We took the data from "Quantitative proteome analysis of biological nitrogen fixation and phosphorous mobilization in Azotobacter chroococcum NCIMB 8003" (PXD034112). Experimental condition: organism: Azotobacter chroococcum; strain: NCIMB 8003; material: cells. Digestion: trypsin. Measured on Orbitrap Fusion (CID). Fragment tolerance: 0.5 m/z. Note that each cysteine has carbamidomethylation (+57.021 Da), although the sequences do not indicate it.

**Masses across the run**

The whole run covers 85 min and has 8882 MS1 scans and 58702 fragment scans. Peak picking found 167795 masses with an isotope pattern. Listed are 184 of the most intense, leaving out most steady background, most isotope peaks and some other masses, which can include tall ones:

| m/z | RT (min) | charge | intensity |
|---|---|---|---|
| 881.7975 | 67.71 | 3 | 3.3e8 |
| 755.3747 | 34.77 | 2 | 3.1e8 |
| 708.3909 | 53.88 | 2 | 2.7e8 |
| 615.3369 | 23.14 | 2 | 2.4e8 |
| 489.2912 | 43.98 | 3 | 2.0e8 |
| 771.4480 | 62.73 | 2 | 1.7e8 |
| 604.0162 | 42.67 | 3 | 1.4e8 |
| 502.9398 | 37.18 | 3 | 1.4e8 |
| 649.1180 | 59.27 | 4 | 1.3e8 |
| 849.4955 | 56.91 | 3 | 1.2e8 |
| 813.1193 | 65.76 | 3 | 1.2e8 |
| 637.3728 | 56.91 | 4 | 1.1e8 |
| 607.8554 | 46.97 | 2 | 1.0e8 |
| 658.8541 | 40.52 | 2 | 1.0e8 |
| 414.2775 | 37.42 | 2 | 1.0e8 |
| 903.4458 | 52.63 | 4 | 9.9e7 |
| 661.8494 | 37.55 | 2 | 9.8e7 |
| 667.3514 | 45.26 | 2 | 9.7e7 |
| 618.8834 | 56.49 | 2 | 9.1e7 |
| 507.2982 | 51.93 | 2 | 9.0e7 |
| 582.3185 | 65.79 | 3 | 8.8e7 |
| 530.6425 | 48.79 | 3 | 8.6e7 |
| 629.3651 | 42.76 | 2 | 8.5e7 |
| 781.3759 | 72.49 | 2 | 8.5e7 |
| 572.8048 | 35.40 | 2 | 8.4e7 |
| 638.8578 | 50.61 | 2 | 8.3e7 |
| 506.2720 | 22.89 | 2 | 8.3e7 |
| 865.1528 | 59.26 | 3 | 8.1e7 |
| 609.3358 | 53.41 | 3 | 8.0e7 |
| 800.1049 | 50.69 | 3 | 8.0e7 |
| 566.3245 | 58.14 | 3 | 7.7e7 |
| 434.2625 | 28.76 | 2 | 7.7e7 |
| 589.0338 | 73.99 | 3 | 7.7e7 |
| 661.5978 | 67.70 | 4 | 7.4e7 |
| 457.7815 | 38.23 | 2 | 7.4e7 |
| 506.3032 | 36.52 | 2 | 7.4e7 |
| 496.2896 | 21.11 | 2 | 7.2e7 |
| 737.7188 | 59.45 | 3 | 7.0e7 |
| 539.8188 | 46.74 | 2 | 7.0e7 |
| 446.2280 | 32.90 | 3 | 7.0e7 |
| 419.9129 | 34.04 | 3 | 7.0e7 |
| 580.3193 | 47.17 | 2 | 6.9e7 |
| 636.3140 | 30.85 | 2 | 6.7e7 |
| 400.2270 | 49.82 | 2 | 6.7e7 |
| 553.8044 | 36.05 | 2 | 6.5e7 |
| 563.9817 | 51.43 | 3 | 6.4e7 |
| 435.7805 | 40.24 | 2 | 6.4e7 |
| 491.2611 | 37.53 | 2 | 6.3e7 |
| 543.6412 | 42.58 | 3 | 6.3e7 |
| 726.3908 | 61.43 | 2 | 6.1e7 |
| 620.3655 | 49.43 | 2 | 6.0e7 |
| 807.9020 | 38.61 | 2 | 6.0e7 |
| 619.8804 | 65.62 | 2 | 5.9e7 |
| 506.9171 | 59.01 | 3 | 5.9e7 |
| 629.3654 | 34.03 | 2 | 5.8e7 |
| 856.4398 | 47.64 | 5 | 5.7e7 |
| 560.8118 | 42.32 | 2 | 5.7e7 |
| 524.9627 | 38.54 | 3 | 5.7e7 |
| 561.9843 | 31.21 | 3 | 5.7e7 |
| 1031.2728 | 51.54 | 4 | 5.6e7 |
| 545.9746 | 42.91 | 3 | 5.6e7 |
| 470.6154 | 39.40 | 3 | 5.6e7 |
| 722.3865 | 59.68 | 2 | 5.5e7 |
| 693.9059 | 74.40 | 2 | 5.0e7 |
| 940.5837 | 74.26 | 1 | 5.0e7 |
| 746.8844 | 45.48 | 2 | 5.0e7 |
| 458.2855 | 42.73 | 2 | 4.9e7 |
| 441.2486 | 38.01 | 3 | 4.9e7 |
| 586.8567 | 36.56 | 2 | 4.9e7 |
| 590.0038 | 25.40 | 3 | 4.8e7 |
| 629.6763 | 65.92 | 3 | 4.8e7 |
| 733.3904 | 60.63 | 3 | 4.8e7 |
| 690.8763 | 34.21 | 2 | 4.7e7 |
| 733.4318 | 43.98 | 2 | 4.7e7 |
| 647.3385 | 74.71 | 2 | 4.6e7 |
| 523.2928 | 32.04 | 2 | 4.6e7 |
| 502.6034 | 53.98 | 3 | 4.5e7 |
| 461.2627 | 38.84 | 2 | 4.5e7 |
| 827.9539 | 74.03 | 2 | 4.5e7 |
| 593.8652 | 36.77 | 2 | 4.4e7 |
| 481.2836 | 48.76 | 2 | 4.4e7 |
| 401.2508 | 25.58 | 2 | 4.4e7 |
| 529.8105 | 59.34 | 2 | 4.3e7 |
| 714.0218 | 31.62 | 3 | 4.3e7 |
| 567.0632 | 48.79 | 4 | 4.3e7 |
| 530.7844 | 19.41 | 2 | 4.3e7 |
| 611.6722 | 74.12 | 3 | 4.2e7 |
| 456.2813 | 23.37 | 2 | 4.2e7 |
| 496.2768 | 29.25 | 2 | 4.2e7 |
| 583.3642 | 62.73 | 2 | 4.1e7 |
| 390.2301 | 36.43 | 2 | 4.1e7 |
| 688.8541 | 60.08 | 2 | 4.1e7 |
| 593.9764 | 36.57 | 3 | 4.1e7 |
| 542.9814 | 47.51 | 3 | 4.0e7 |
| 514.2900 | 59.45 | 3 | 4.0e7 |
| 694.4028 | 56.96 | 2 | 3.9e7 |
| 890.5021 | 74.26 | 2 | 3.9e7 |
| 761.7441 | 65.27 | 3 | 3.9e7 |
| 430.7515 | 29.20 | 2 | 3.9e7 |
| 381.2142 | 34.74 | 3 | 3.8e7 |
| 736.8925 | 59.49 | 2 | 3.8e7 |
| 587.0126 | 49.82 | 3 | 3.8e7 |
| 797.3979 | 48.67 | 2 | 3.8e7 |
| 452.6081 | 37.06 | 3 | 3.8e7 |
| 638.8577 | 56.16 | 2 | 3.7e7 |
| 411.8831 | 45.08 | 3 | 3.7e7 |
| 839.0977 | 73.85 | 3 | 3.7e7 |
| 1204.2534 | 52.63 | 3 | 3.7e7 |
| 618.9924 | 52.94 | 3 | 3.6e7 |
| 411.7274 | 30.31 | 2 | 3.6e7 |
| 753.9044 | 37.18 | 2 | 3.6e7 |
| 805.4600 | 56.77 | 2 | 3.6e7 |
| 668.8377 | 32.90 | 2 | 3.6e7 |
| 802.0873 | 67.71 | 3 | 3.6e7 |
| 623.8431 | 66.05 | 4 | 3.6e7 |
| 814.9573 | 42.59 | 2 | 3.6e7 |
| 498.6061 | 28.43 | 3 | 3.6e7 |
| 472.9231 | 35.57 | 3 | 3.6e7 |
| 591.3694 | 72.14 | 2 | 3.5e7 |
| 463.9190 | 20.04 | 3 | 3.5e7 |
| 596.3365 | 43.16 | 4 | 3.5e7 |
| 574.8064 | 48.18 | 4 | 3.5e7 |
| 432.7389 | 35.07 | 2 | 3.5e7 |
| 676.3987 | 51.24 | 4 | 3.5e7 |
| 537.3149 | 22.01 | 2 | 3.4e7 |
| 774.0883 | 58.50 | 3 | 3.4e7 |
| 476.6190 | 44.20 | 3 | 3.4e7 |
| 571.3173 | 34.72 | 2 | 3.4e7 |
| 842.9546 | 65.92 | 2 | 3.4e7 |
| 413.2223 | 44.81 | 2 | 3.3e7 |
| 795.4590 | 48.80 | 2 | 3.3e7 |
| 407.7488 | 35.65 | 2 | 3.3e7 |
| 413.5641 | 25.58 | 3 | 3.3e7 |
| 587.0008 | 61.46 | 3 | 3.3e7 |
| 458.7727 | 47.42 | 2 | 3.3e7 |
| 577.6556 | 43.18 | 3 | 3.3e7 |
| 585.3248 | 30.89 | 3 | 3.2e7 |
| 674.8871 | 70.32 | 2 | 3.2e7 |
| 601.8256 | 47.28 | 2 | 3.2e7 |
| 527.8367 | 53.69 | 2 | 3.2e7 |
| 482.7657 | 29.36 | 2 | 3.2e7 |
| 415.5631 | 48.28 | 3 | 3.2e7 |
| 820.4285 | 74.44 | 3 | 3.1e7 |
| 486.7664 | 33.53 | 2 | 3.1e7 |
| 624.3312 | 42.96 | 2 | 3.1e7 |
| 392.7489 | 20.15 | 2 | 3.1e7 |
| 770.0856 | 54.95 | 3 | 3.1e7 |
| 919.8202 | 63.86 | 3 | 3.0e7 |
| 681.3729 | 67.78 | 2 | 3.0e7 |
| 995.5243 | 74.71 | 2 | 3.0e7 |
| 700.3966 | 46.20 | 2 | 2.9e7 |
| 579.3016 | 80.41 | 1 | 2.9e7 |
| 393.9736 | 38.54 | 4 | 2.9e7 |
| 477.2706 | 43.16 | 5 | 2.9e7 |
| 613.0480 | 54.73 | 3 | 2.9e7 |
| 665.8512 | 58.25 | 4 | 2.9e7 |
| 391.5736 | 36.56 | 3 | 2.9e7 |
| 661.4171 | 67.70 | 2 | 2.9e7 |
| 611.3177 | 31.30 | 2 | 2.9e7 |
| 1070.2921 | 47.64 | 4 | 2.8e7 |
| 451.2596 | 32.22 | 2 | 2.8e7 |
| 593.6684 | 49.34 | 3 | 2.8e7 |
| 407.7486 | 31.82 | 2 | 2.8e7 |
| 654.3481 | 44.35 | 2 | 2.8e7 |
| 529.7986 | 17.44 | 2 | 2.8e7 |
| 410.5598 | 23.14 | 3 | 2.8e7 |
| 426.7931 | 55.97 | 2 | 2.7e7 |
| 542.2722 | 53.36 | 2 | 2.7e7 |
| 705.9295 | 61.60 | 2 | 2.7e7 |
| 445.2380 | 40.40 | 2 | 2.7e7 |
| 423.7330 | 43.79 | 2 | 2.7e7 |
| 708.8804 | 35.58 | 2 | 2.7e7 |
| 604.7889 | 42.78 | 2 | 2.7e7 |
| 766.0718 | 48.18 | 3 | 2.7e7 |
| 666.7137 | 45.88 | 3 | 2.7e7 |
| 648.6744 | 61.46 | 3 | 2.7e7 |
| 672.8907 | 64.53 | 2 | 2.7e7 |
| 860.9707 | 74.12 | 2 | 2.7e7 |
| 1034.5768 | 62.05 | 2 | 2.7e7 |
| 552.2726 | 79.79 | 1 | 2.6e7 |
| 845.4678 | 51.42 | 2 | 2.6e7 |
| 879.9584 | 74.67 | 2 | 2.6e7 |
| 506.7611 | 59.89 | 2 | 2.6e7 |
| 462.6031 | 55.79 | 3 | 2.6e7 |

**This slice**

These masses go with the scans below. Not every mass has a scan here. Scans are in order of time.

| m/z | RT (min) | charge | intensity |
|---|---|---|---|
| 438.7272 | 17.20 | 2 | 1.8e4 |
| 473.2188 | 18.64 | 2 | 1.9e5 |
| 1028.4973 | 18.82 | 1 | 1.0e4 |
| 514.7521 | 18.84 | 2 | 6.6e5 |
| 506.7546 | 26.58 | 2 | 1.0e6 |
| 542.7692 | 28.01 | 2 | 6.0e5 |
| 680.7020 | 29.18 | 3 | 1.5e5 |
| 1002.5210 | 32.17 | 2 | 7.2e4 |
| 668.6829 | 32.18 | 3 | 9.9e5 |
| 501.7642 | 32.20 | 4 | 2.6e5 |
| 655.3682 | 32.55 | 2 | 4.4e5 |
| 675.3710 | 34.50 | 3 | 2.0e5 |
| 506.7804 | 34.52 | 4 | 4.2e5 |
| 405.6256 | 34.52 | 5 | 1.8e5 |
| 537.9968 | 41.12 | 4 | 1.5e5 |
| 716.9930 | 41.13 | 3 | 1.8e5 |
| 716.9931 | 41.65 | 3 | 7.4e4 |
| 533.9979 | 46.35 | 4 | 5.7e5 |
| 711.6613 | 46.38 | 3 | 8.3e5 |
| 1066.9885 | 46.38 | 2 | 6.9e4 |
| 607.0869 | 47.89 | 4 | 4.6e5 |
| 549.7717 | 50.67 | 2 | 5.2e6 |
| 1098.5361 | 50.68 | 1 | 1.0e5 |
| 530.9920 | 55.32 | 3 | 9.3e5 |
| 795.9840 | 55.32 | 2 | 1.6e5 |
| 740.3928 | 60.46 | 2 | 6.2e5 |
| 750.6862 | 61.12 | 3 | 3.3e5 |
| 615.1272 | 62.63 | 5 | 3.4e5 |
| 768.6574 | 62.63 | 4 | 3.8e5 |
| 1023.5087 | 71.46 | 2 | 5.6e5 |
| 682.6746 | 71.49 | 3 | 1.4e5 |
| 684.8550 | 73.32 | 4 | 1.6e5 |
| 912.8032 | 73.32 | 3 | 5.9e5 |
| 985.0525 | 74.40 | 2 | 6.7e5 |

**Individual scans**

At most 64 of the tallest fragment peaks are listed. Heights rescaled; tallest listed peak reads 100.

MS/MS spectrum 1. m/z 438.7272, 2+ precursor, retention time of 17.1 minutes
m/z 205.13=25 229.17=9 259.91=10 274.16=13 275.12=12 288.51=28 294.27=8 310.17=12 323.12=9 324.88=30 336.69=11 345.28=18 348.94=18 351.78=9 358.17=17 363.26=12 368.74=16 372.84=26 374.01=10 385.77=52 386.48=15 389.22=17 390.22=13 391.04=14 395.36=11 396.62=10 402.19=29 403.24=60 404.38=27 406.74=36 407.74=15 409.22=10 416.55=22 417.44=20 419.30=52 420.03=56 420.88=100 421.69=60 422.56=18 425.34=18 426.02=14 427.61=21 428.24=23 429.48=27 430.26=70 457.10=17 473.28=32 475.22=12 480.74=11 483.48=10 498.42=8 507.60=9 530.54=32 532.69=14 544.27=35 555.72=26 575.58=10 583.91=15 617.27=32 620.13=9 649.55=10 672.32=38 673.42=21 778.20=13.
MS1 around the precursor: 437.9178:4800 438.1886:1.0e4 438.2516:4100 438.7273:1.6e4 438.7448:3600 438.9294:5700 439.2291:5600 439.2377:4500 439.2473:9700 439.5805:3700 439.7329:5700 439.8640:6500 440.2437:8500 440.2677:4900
Interpretation: GM(+15.99)QAAQVR - secure
Fragment matches: {"y2": 274.16, "y3": 402.19, "y4": 473.28, "y5": 544.27, "y6": 672.32, "y6^2+": 336.69, "b2": 205.13, "b5": 475.22, "y6 isotope": 673.42}

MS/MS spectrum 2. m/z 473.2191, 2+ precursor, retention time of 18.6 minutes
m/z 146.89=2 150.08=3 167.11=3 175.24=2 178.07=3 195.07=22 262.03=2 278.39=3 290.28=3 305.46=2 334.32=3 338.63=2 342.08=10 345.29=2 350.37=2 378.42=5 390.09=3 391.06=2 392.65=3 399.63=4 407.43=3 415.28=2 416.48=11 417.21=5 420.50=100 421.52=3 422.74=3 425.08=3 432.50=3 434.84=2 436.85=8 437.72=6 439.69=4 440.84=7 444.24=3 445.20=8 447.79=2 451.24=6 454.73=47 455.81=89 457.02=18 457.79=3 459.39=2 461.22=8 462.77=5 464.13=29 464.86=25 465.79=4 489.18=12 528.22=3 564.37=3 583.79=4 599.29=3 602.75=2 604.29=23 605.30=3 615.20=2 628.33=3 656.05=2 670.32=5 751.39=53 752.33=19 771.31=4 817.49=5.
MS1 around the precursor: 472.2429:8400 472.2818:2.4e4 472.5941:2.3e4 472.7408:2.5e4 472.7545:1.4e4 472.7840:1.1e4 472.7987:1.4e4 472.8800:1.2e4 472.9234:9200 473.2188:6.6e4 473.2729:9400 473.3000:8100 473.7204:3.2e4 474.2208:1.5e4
Interpretation: GHFDAQDR - secure
Fragment matches: {"y1": 175.24, "y2": 290.28, "y4": 489.18, "y5": 604.29, "y6": 751.39, "b2": 195.07, "b3": 342.08, "b5": 528.22, "b7": 771.31, "a2": 167.11, "prec-H2O^2+": 464.13, "y5 isotope": 605.30, "y6 isotope": 752.33}

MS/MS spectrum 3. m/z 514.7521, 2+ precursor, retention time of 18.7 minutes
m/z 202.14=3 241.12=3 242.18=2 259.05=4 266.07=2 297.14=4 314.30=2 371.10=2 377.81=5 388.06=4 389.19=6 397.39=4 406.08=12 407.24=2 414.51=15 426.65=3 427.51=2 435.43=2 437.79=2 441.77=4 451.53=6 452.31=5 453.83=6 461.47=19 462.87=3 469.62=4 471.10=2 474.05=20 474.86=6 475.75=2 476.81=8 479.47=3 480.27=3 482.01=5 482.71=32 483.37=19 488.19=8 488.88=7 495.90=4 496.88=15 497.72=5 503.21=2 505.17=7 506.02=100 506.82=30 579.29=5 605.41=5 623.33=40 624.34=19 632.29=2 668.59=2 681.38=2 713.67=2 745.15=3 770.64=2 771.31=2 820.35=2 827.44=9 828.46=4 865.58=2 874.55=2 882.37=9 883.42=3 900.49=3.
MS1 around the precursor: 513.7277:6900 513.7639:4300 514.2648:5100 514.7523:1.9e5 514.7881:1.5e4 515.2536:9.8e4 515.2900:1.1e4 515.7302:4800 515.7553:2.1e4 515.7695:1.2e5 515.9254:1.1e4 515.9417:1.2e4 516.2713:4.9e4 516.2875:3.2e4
Interpretation: SNGM(+15.99)PELHK - secure
Fragment matches: {"y3": 397.39, "y5": 623.33, "y7": 827.44, "y7^2+": 414.51, "b2": 202.14, "b3": 259.05, "b4": 406.08, "b5": 503.21, "b6": 632.29, "b8": 882.37, "y5-H2O": 605.41, "b3-H2O": 241.12, "b4-H2O": 388.06, "b4-NH3": 389.19, "prec-H2O^2+": 506.02, "b4 isotope": 407.24, "y5 isotope": 624.34, "y7 isotope": 828.46, "b8 isotope": 883.42}

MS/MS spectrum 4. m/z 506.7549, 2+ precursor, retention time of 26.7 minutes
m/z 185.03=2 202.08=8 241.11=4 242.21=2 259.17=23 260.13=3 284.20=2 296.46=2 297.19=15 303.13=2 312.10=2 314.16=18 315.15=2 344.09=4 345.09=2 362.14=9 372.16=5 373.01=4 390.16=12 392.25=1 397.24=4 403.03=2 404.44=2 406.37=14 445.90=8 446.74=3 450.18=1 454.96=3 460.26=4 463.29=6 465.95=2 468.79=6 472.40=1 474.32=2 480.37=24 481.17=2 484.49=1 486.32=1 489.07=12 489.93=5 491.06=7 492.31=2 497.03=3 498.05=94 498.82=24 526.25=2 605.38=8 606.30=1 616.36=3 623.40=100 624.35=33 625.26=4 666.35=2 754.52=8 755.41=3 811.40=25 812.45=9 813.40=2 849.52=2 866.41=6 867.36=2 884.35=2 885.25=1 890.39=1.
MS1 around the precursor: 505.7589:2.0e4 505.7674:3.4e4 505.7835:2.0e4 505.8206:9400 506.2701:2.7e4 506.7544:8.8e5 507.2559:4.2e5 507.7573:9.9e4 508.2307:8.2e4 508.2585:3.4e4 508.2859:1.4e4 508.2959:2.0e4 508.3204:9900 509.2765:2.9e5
Compared with scan 3, the neutral mass is about 15.99 Da lighter. The peaks in common include scan 3's b2, b3, y3 and y5. Moved by the same mass, divided by the ion's charge: that scan's b4 to 390.16, b6 to 616.36, b8 to 866.41, y7 to 811.40, y7^2+ to 406.37.
Interpretation: SNGMPELHK - secure
Fragment matches: {"y2": 284.20, "y3": 397.24, "y4": 526.25, "y5": 623.40, "y6": 754.52, "y7": 811.40, "y7^2+": 406.37, "y8^2+": 463.29, "b2": 202.08, "b3": 259.17, "b4": 390.16, "b6": 616.36, "b8": 866.41, "y5-H2O": 605.38, "b3-H2O": 241.11, "b4-H2O": 372.16, "a4": 362.14, "prec-H2O^2+": 498.05, "y5 isotope": 624.35, "y6 isotope": 755.41, "y7 isotope": 812.45, "b8 isotope": 867.36}

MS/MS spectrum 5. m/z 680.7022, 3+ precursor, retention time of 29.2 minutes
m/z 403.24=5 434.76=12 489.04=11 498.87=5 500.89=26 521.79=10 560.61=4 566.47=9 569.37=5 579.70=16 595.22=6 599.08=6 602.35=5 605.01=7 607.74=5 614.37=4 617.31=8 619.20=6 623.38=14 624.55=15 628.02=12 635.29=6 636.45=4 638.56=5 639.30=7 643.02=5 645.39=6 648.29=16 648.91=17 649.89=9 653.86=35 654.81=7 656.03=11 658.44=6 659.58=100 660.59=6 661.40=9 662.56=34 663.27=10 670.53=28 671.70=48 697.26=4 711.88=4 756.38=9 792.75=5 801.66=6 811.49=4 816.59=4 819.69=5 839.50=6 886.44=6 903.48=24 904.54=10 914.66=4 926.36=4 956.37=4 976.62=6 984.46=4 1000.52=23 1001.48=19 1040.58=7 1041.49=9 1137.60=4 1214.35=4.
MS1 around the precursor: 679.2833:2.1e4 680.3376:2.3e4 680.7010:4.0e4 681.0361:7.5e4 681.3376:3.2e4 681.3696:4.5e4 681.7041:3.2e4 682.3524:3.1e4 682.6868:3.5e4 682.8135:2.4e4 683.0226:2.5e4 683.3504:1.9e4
Interpretation: QLRGTSLM(+15.99)HPSDVAKVER - secure
Fragment matches: {"y3": 403.24, "y5": 602.35, "y7": 816.59, "y9": 1000.52, "y9^2+": 500.89, "y11^2+": 643.02, "b7": 756.38, "b9": 1040.58, "b12^2+": 670.53, "b16^3+": 579.70, "b12-H2O^2+": 661.40, "y8 or b8": 903.48, "y9 isotope": 1001.48}

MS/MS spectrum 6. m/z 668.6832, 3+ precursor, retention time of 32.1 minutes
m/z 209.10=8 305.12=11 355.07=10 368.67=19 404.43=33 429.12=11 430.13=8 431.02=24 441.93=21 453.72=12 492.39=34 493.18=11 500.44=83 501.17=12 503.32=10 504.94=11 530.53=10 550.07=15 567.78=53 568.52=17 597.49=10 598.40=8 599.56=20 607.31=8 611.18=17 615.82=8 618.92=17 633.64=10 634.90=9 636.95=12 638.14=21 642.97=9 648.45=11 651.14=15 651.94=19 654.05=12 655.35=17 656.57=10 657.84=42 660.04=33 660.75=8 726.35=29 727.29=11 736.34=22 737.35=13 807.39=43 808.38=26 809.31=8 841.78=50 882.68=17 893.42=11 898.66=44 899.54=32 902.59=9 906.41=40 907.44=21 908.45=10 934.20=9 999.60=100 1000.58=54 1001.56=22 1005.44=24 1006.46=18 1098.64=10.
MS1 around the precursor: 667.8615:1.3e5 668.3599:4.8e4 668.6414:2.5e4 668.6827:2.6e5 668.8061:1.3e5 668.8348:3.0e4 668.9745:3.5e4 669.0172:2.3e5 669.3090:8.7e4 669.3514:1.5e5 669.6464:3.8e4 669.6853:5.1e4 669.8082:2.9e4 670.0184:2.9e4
Interpretation: HANPCGVAVVPENEGGIRK - secure
Fragment matches: {"y8": 902.59, "y9": 999.60, "y9^2+": 500.44, "y10": 1098.64, "y10^2+": 550.07, "y12^2+": 634.90, "y16^2+": 841.78, "y17^2+": 898.66, "y18^2+": 934.20, "b2": 209.10, "b7": 736.34, "b7^2+": 368.67, "b8": 807.39, "b8^2+": 404.43, "b9": 906.41, "b9^2+": 453.72, "b10": 1005.44, "b10^2+": 503.32, "b3-H2O": 305.12, "b12-H2O^2+": 607.31, "y11^2+ or y17^3+": 599.56, "b7 isotope": 737.35, "b8 isotope": 808.38, "b9 isotope": 907.44, "y9 isotope": 1000.58, "b10 isotope": 1006.46}

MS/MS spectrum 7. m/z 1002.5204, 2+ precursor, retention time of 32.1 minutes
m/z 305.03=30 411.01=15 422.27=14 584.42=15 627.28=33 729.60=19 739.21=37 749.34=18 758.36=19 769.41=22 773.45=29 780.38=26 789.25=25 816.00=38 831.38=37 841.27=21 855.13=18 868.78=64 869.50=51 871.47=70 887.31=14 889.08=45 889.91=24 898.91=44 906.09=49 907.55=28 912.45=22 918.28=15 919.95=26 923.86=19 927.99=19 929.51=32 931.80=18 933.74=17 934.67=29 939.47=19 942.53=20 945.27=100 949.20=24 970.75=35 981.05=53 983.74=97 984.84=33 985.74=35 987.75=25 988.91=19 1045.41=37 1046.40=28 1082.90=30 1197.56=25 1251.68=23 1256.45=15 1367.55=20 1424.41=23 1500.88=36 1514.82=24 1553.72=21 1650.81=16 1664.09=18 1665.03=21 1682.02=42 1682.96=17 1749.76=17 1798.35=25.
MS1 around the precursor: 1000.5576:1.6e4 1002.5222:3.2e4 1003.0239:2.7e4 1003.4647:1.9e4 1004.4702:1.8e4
Interpretation: HANPCGVAVVPENEGGIRK - secure
Fragment matches: {"y7": 773.45, "y11": 1197.56, "y13": 1367.55, "y16": 1682.02, "y17^2+": 898.91, "b18^2+": 929.51, "y12-NH3": 1251.68, "b3-H2O": 305.03, "b8-H2O": 789.25, "b15-NH3": 1514.82, "y16 isotope": 1682.96}

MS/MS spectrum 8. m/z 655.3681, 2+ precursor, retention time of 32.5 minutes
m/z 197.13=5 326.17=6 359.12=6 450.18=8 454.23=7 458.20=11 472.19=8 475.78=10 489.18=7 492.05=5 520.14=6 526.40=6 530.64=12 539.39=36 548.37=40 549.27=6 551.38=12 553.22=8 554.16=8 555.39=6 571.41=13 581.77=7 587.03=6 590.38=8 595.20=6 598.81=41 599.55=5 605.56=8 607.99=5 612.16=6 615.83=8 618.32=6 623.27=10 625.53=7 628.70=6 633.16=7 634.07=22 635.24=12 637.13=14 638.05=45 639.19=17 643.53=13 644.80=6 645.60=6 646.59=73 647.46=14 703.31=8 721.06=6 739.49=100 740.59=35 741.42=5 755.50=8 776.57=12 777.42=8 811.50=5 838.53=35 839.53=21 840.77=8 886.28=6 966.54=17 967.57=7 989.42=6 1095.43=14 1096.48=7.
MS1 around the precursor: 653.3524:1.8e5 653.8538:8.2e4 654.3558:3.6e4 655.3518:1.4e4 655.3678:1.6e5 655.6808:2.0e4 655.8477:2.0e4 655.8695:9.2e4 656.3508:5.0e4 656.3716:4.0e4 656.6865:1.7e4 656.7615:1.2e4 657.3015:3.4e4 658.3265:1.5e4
Interpretation: LTEQVSTTFKR - secure
Fragment matches: {"y3": 450.18, "y4": 551.38, "y6": 739.49, "y7": 838.53, "y8": 966.54, "y9^2+": 548.37, "y10^2+": 598.81, "b4": 472.19, "b5": 571.41, "y9-H2O^2+": 539.39, "b2-H2O": 197.13, "b3-H2O": 326.17, "b4-H2O": 454.23, "prec-H2O^2+": 646.59, "y6 isotope": 740.59, "y7 isotope": 839.53, "y8 isotope": 967.57}

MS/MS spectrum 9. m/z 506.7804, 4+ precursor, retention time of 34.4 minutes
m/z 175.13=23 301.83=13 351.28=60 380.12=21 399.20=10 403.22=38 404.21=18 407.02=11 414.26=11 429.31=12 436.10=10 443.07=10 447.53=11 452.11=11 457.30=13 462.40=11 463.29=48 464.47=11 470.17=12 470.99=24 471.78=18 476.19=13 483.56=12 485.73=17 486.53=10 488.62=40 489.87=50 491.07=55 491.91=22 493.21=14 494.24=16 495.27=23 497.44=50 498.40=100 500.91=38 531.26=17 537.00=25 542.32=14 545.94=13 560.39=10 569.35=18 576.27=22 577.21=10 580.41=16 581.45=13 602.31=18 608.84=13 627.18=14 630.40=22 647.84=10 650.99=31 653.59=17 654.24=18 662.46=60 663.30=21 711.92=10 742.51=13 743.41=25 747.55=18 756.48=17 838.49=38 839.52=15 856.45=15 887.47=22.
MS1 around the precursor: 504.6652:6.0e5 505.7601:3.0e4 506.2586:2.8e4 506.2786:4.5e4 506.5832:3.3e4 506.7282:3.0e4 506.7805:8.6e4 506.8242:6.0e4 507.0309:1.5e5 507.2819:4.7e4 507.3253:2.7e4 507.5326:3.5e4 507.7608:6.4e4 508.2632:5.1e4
Relative to scan 5, this peptide measures about 15.99 Da lighter. The peaks in common include that scan's b7, y3, y5 and y9^2+. Moved by the same mass, divided by the ion's charge: that scan's b12^2+ to 662.46.
Interpretation: QLRGTSLMHPSDVAKVER - secure
Fragment matches: {"y1": 175.13, "y3": 403.22, "y4": 531.26, "y5": 602.31, "y6^2+": 351.28, "y9^2+": 500.91, "y10^2+": 569.35, "b7": 756.48, "b8": 887.47, "b12^2+": 662.46, "b13^2+": 711.92, "b14^2+": 747.55}

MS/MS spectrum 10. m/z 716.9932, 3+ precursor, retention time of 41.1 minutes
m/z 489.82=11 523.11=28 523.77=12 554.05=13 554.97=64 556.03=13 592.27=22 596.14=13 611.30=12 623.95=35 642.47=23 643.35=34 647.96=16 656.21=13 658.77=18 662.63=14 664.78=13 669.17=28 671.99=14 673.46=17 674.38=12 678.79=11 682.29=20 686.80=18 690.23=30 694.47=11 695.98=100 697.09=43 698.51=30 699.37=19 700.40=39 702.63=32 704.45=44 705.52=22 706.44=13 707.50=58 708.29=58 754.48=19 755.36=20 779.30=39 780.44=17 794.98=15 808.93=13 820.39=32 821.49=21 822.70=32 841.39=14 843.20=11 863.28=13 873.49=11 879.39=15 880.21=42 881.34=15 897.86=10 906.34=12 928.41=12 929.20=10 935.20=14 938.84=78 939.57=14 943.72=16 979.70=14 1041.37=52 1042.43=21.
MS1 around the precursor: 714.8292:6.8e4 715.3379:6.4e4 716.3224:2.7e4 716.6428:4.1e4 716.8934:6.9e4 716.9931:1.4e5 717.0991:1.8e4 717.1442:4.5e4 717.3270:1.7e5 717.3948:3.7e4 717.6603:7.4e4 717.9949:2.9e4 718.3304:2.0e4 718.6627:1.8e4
Interpretation: LCDGDHDIDCKIDGIGAM(+15.99)K - secure
Fragment matches: {"y6": 592.27, "y7": 707.50, "y8": 820.39, "y10^2+": 554.97, "y14^2+": 794.98, "y17^2+": 938.84, "b9": 1041.37, "b13^2+": 779.30, "b17^2+": 928.41, "y8 isotope": 821.49, "b9 isotope": 1042.43}

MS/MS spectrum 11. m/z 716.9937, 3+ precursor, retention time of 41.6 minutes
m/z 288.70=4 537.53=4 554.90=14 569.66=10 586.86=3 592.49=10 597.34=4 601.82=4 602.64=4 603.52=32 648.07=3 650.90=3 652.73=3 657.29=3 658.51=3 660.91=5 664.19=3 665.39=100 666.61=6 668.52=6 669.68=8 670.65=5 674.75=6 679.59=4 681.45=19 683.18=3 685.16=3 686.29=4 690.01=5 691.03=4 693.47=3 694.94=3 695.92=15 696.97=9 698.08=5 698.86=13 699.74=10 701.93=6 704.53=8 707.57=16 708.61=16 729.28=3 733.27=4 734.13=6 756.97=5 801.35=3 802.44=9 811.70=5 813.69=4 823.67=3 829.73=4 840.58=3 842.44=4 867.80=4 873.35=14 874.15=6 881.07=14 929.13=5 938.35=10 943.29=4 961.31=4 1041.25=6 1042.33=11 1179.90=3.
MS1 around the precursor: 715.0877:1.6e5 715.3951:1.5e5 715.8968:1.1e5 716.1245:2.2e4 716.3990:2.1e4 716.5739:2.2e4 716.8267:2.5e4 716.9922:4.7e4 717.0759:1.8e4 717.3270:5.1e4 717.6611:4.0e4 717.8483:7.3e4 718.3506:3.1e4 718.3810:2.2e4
The same precursor as scan 10. Shared peaks include that scan's y6, y7, y10^2+ and y17^2+.
Interpretation: LCDGDHDIDCKIDGIGAM(+15.99)K - probable
Fragment matches: {"y6": 592.49, "y7": 707.57, "y10^2+": 554.90, "y16^2+": 881.07, "y17^2+": 938.35, "b11^2+": 665.39, "y8-H2O": 802.44, "y11-H2O^2+": 603.52}

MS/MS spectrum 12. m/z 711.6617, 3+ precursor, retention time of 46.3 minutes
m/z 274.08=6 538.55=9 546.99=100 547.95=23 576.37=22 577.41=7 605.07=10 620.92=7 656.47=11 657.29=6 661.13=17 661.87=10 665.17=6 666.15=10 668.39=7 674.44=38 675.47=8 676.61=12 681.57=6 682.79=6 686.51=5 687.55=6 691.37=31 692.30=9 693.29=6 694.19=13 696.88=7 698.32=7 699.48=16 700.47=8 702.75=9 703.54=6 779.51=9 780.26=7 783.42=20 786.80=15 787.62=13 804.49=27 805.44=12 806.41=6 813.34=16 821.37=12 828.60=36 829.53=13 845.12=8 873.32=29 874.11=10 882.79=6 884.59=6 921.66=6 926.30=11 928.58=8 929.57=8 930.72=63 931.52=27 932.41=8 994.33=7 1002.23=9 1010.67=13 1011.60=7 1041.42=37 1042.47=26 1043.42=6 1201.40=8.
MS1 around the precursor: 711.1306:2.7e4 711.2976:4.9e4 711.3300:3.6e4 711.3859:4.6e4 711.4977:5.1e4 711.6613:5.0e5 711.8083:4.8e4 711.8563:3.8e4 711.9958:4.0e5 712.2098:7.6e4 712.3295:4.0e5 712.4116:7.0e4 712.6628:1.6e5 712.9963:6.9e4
Relative to scan 10, the neutral mass is about 15.99 Da lighter. The peaks in common include scan 10's b9, b13^2+ and b17^2+. Shifted by that mass, divided by the ion's charge: scan 10's y6 to 576.37, y7 to 691.37, y8 to 804.49, y10^2+ to 546.99, y14^2+ to 786.80.
Interpretation: LCDGDHDIDCKIDGIGAMK - secure
Fragment matches: {"y6": 576.37, "y7": 691.37, "y8": 804.49, "y10^2+": 546.99, "y12^2+": 661.13, "y14^2+": 786.80, "y16^2+": 873.32, "y17^2+": 930.72, "y18^2+": 1010.67, "b2": 274.08, "b6": 698.32, "b7": 813.34, "b8": 926.30, "b9": 1041.42, "b10": 1201.40, "b11^2+": 665.17, "b13^2+": 779.51, "b17^2+": 928.58, "b11-H2O^2+": 656.47, "y18^3+ or y7-NH3": 674.44, "y6 isotope": 577.41, "y7 isotope": 692.30, "y8 isotope": 805.44, "b9 isotope": 1042.47}

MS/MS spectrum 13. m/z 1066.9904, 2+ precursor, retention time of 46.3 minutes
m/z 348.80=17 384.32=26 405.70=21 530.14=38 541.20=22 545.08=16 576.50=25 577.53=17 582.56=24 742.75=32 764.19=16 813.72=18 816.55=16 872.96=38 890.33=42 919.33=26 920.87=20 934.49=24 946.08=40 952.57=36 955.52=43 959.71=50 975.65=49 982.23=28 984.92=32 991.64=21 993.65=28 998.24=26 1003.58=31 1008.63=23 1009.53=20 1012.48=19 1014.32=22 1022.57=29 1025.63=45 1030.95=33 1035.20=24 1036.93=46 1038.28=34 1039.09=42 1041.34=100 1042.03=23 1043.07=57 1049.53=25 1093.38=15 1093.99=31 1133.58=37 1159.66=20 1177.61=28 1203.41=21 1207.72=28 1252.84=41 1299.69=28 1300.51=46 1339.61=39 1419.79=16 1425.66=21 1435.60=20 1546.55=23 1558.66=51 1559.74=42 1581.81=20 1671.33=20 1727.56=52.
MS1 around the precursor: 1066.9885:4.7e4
The same neutral mass as scan 12, in a different charge state and at about the same time. Recurring here: that scan's b9, y6 and y16^2+.
Interpretation: LCDGDHDIDCKIDGIGAMK - secure
Fragment matches: {"y6": 576.50, "y11": 1207.72, "y13": 1435.60, "y16^2+": 872.96, "b9": 1041.34, "b15": 1727.56, "b12-NH3": 1425.66}

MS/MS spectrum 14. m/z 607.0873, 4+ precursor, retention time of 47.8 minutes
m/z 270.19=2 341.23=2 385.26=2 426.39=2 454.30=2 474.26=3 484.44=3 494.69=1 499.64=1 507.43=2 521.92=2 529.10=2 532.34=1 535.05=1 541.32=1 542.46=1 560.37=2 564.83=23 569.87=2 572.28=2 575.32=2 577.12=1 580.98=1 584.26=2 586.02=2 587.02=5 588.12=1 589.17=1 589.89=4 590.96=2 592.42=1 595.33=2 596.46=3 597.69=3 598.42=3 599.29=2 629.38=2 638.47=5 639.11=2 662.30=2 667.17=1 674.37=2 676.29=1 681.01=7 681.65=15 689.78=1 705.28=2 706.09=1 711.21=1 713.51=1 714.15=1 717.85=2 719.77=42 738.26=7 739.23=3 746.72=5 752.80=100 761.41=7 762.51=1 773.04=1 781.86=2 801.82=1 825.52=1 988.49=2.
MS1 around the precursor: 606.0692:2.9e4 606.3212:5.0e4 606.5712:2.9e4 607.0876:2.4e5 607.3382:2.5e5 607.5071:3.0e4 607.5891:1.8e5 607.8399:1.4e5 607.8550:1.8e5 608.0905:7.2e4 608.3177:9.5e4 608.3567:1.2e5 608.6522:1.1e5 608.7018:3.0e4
Interpretation: not identified

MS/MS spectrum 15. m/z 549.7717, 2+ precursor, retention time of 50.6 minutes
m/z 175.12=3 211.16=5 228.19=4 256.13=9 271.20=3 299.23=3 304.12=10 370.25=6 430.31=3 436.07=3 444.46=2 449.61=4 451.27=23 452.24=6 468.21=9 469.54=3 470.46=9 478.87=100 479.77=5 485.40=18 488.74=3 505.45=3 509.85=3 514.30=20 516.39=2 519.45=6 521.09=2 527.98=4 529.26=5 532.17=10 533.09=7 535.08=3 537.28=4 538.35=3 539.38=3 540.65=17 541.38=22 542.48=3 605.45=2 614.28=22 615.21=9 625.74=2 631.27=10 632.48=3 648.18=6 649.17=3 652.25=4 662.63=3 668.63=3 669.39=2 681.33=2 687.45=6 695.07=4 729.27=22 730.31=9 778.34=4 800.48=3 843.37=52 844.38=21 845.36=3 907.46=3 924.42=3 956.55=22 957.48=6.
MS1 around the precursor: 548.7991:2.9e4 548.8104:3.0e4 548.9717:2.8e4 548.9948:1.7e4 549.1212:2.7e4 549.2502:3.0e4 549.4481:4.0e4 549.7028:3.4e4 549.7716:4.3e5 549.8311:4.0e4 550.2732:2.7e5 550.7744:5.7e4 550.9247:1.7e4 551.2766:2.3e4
Interpretation: AALNDYFER - secure
Fragment matches: {"y1": 175.12, "y2": 304.12, "y3": 451.27, "y4": 614.28, "y5": 729.27, "y6": 843.37, "y7": 956.55, "y7^2+": 478.87, "y8^2+": 514.30, "b3": 256.13, "b4": 370.25, "b8": 924.42, "b5-NH3": 468.21, "b6-NH3": 631.27, "b7-NH3": 778.34, "b8-NH3": 907.46, "a3": 228.19, "prec-H2O^2+": 540.65, "y3 isotope": 452.24, "y4 isotope": 615.21, "y5 isotope": 730.31, "y6 isotope": 844.38, "y7 isotope": 957.48}

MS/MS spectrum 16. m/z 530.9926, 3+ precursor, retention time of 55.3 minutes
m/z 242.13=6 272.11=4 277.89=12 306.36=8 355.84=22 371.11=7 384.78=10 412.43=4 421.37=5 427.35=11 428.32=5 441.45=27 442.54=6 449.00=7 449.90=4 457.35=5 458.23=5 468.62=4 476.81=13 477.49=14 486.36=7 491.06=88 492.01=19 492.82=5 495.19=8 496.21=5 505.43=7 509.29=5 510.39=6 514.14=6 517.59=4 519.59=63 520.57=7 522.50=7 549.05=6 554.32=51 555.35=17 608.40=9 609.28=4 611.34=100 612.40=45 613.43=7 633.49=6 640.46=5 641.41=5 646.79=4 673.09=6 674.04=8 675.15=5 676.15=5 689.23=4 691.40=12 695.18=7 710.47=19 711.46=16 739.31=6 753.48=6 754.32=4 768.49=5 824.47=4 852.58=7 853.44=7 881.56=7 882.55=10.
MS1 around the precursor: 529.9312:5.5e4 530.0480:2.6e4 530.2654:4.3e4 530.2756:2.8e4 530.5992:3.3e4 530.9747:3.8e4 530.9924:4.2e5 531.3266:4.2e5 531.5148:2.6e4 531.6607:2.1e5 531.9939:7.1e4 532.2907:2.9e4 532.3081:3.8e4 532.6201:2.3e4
Interpretation: LKGPVLCLVGPPGVGK - secure
Fragment matches: {"y5": 457.35, "y6": 554.32, "y6^2+": 277.89, "y7": 611.34, "y8": 710.47, "y8^2+": 355.84, "b2": 242.13, "b6": 608.40, "b7": 768.49, "b7^2+": 384.78, "b8": 881.56, "b8^2+": 441.45, "b9^2+": 491.06, "b10^2+": 519.59, "y6 isotope": 555.35, "b6 isotope": 609.28, "y7 isotope": 612.40}

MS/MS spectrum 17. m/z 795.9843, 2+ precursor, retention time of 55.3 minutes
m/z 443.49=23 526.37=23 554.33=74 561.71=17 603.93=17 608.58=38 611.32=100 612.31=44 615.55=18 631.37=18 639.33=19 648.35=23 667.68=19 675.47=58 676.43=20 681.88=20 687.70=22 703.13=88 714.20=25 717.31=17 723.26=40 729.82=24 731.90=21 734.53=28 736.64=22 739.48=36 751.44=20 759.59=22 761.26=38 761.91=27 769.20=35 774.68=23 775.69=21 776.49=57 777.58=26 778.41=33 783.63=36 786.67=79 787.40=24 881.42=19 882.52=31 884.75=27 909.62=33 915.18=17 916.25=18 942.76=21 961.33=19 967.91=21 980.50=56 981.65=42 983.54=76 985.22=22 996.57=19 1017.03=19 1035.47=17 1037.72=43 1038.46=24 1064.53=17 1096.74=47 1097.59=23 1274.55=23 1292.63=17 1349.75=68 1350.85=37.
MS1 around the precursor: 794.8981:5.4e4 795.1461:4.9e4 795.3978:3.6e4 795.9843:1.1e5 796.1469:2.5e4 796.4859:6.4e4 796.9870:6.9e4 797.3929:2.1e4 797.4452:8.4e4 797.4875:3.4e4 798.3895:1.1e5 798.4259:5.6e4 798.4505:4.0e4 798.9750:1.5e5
Same neutral mass as scan 16, at another charge and at about the same time. The peaks in common include scan 16's b6, b8, y6 and y7.
Interpretation: LKGPVLCLVGPPGVGK - secure
Fragment matches: {"y6": 554.33, "y7": 611.32, "y10": 983.54, "y11": 1096.74, "y13": 1292.63, "y14": 1349.75, "y14^2+": 675.47, "y15^2+": 739.48, "b6": 608.58, "b8": 881.42, "b9": 980.50, "b10": 1037.72, "b7-NH3": 751.44, "prec-H2O^2+": 786.67, "y7 isotope": 612.31, "b9 isotope": 981.65, "y11 isotope": 1097.59, "y14 isotope": 1350.85}

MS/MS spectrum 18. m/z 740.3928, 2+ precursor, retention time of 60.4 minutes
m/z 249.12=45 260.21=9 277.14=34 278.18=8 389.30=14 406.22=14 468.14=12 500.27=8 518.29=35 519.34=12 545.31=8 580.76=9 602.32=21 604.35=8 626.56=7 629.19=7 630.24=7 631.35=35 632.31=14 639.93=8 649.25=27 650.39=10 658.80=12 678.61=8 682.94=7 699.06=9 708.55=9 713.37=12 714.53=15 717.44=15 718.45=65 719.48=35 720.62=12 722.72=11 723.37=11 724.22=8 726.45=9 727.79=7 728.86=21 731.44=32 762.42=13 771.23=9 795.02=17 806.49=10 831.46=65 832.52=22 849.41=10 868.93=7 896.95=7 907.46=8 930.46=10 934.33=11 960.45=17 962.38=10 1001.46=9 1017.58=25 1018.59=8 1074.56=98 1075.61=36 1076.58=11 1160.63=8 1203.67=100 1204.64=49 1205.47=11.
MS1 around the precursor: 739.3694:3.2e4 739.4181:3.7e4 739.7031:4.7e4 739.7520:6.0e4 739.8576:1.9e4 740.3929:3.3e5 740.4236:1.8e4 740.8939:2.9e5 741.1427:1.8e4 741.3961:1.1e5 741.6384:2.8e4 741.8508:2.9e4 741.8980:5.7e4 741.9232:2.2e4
Interpretation: YLEGGELSIEEIK - secure
Fragment matches: {"y2": 260.21, "y3": 389.30, "y4": 518.29, "y5": 631.35, "y6": 718.45, "y7": 831.46, "y8": 960.45, "y9": 1017.58, "y10": 1074.56, "y11": 1203.67, "y11^2+": 602.32, "y12^2+": 658.80, "b2": 277.14, "b3": 406.22, "b6": 649.25, "b7": 762.42, "b8": 849.41, "b9": 962.38, "a2": 249.12, "prec-H2O^2+": 731.44, "y4 isotope": 519.34, "y5 isotope": 632.31, "b6 isotope": 650.39, "y6 isotope": 719.48, "y7 isotope": 832.52, "y9 isotope": 1018.59, "y10 isotope": 1075.61, "y11 isotope": 1204.64}

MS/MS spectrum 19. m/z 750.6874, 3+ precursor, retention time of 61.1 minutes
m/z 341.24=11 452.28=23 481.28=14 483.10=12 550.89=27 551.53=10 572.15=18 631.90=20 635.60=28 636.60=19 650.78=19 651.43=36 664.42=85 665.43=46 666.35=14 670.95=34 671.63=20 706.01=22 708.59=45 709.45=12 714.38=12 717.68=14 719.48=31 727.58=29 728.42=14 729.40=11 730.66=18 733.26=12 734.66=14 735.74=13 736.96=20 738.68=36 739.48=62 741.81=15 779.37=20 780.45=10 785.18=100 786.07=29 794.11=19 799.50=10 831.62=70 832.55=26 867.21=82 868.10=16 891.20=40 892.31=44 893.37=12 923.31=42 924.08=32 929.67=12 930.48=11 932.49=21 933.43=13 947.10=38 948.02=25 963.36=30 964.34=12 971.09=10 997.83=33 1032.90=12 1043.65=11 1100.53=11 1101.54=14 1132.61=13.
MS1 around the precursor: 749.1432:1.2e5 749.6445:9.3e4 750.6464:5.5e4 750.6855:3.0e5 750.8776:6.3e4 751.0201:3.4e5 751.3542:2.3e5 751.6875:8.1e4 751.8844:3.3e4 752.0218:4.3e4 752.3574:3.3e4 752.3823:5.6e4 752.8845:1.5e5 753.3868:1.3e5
Interpretation: QGATCAFVDAEHALDPDYAAK - secure
Fragment matches: {"y4": 452.28, "y6": 664.42, "y7": 779.37, "y8": 892.31, "y9": 963.36, "y10": 1100.53, "y10^2+": 550.89, "y12^2+": 650.78, "y13^2+": 708.59, "y15^2+": 831.62, "y16^2+": 867.21, "y17^2+": 947.10, "y17^3+": 631.90, "y18^2+": 997.83, "y19^2+": 1032.90, "b15^2+": 794.11, "b6-NH3": 572.15, "b13-H2O^2+": 670.95, "b20-H2O^2+": 1043.65, "y6 isotope": 665.43, "y7 isotope": 780.45, "y8 isotope": 893.37, "y9 isotope": 964.34}

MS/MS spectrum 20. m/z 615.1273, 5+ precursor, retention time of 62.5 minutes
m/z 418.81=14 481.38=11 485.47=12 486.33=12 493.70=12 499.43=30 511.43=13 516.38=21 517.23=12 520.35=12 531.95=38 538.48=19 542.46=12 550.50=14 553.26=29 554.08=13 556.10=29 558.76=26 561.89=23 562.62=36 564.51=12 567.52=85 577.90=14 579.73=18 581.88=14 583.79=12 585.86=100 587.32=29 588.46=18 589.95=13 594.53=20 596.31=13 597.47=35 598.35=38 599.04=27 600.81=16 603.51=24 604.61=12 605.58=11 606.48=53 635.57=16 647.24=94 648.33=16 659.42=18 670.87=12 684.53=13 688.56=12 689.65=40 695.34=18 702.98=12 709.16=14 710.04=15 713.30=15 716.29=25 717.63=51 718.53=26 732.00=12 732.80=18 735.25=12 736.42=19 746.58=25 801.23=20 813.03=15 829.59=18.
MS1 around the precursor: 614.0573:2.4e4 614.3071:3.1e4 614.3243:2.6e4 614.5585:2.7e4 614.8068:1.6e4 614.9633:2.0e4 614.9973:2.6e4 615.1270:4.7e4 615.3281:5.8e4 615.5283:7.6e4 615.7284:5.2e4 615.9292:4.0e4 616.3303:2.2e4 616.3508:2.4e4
Interpretation: FGISREEQDALAAASQQKAVAAIEAGHFR - probable
Fragment matches: {"y4": 516.38, "y5": 587.32, "y6": 716.29, "y17^3+": 585.86, "y19^3+": 647.24, "b9^2+": 531.95, "b10^2+": 567.52}

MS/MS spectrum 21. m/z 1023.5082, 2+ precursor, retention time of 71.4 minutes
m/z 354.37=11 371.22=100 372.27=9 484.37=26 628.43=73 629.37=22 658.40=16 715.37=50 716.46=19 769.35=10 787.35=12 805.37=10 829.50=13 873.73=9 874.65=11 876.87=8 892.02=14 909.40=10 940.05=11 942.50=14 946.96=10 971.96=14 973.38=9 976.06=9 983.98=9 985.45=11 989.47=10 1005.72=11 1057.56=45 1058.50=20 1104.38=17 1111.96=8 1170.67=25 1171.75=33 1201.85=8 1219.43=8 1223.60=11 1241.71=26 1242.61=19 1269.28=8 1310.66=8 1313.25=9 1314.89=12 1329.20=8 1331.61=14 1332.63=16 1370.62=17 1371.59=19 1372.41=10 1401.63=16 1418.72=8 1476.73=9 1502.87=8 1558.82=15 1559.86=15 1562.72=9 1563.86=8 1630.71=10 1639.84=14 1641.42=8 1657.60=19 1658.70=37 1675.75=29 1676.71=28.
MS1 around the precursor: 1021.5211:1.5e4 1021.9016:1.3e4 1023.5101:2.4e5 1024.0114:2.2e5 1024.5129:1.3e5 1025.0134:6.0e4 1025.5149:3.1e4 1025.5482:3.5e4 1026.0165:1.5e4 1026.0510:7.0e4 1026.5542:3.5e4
Interpretation: EASEAGMEALDNLSGSIPVR - secure
Fragment matches: {"y3": 371.22, "y4": 484.37, "y6": 628.43, "y7": 715.37, "y9": 942.50, "y10": 1057.56, "y11": 1170.67, "y12": 1241.71, "y13": 1370.62, "y15": 1558.82, "b8": 805.37, "b10": 989.47, "b11": 1104.38, "b13": 1331.61, "b14": 1418.72, "b16": 1562.72, "b17": 1675.75, "b8-H2O": 787.35, "b14-NH3": 1401.63, "b17-NH3": 1658.70, "y3 isotope": 372.27, "y6 isotope": 629.37, "y7 isotope": 716.46, "y10 isotope": 1058.50, "y12 isotope": 1242.61, "y15 isotope": 1559.86, "b16 isotope": 1563.86, "b17 isotope": 1676.71}

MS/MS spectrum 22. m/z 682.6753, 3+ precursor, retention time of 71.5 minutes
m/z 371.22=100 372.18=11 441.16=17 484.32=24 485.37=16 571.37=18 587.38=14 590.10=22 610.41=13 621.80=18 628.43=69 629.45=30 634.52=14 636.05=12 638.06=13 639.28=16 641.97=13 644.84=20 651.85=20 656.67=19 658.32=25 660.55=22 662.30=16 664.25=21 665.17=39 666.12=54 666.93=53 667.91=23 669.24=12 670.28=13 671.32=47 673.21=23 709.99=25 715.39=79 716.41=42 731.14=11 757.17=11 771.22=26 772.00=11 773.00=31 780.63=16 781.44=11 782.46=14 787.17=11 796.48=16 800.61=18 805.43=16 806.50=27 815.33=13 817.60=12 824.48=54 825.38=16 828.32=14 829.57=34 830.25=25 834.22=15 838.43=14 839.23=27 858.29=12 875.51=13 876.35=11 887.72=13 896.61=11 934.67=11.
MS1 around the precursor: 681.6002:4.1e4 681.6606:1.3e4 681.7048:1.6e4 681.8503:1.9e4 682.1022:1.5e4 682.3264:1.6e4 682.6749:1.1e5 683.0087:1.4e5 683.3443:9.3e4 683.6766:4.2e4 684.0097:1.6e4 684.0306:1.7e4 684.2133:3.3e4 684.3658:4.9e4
The same neutral mass as scan 21, in a different charge state and at about the same time. The peaks in common include that scan's b8, y3, y4, y6 and y7.
Interpretation: EASEAGMEALDNLSGSIPVR - probable
Fragment matches: {"y3": 371.22, "y4": 484.32, "y5": 571.37, "y6": 628.43, "y7": 715.39, "y8": 828.32, "y16^2+": 815.33, "b8": 805.43, "b13^2+": 666.12, "b14^2+": 709.99, "b17^2+": 838.43, "b9-H2O": 858.29, "b16-H2O^2+": 773.00, "b17-H2O^2+": 829.57, "y3 isotope": 372.18, "y6 isotope": 629.45, "y7 isotope": 716.41}

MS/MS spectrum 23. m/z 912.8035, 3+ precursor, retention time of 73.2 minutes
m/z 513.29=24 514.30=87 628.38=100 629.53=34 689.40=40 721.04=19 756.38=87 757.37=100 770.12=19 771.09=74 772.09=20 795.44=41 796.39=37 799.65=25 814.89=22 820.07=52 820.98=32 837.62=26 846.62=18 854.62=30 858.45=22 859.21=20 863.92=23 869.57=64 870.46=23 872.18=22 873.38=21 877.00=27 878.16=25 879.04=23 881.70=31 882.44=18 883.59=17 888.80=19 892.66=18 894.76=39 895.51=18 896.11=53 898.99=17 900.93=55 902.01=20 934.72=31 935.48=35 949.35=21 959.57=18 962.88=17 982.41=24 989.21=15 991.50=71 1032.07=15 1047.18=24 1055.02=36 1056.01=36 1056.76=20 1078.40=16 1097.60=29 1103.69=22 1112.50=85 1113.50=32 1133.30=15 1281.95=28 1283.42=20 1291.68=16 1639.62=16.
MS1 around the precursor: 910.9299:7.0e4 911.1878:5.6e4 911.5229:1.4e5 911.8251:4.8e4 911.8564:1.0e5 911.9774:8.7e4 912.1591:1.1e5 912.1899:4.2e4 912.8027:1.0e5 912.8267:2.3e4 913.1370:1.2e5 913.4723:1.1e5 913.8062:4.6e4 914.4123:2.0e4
Interpretation: AAQALMACGERFAYVDILQNPEIR - probable
Fragment matches: {"y4": 514.30, "y5": 628.38, "y6": 756.38, "y7": 869.57, "y9": 1097.60, "b13^2+": 689.40, "b14^2+": 771.09, "b17^2+": 934.72, "b19^2+": 1055.02, "b20^2+": 1112.50, "b23^2+": 1281.95, "y14-H2O^2+": 858.45, "y5 isotope": 629.53, "y7 isotope": 870.46}

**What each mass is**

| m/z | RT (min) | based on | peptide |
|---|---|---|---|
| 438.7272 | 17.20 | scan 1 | GM(+15.99)QAAQVR |
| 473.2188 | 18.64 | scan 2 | GHFDAQDR |
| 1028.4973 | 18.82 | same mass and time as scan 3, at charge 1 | SNGM(+15.99)PELHK |
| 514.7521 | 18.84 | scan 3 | SNGM(+15.99)PELHK |
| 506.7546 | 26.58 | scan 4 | SNGMPELHK |
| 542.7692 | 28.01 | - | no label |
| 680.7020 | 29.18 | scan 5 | QLRGTSLM(+15.99)HPSDVAKVER |
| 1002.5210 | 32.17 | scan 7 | HANPCGVAVVPENEGGIRK |
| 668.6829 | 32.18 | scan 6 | HANPCGVAVVPENEGGIRK |
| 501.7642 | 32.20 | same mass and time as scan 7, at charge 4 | HANPCGVAVVPENEGGIRK |
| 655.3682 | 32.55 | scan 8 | LTEQVSTTFKR |
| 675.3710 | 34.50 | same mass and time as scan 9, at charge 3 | QLRGTSLMHPSDVAKVER |
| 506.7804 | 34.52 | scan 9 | QLRGTSLMHPSDVAKVER |
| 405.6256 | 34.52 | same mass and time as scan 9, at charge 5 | QLRGTSLMHPSDVAKVER |
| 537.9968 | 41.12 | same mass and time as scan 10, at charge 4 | LCDGDHDIDCKIDGIGAM(+15.99)K |
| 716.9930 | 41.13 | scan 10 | LCDGDHDIDCKIDGIGAM(+15.99)K |
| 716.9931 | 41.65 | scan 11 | LCDGDHDIDCKIDGIGAM(+15.99)K |
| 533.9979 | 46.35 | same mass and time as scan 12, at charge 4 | LCDGDHDIDCKIDGIGAMK |
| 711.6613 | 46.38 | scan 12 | LCDGDHDIDCKIDGIGAMK |
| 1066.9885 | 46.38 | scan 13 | LCDGDHDIDCKIDGIGAMK |
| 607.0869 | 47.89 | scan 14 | no label |
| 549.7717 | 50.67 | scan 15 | AALNDYFER |
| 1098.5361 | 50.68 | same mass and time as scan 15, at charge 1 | AALNDYFER |
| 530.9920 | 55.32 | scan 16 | LKGPVLCLVGPPGVGK |
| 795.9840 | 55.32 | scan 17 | LKGPVLCLVGPPGVGK |
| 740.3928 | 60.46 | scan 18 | YLEGGELSIEEIK |
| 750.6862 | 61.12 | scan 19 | QGATCAFVDAEHALDPDYAAK |
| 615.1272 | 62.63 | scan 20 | FGISREEQDALAAASQQKAVAAIEAGHFR |
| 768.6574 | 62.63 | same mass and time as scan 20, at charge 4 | FGISREEQDALAAASQQKAVAAIEAGHFR |
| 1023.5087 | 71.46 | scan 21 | EASEAGMEALDNLSGSIPVR |
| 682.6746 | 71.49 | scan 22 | EASEAGMEALDNLSGSIPVR |
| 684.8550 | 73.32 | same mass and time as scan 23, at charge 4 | AAQALMACGERFAYVDILQNPEIR |
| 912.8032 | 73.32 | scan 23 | AAQALMACGERFAYVDILQNPEIR |
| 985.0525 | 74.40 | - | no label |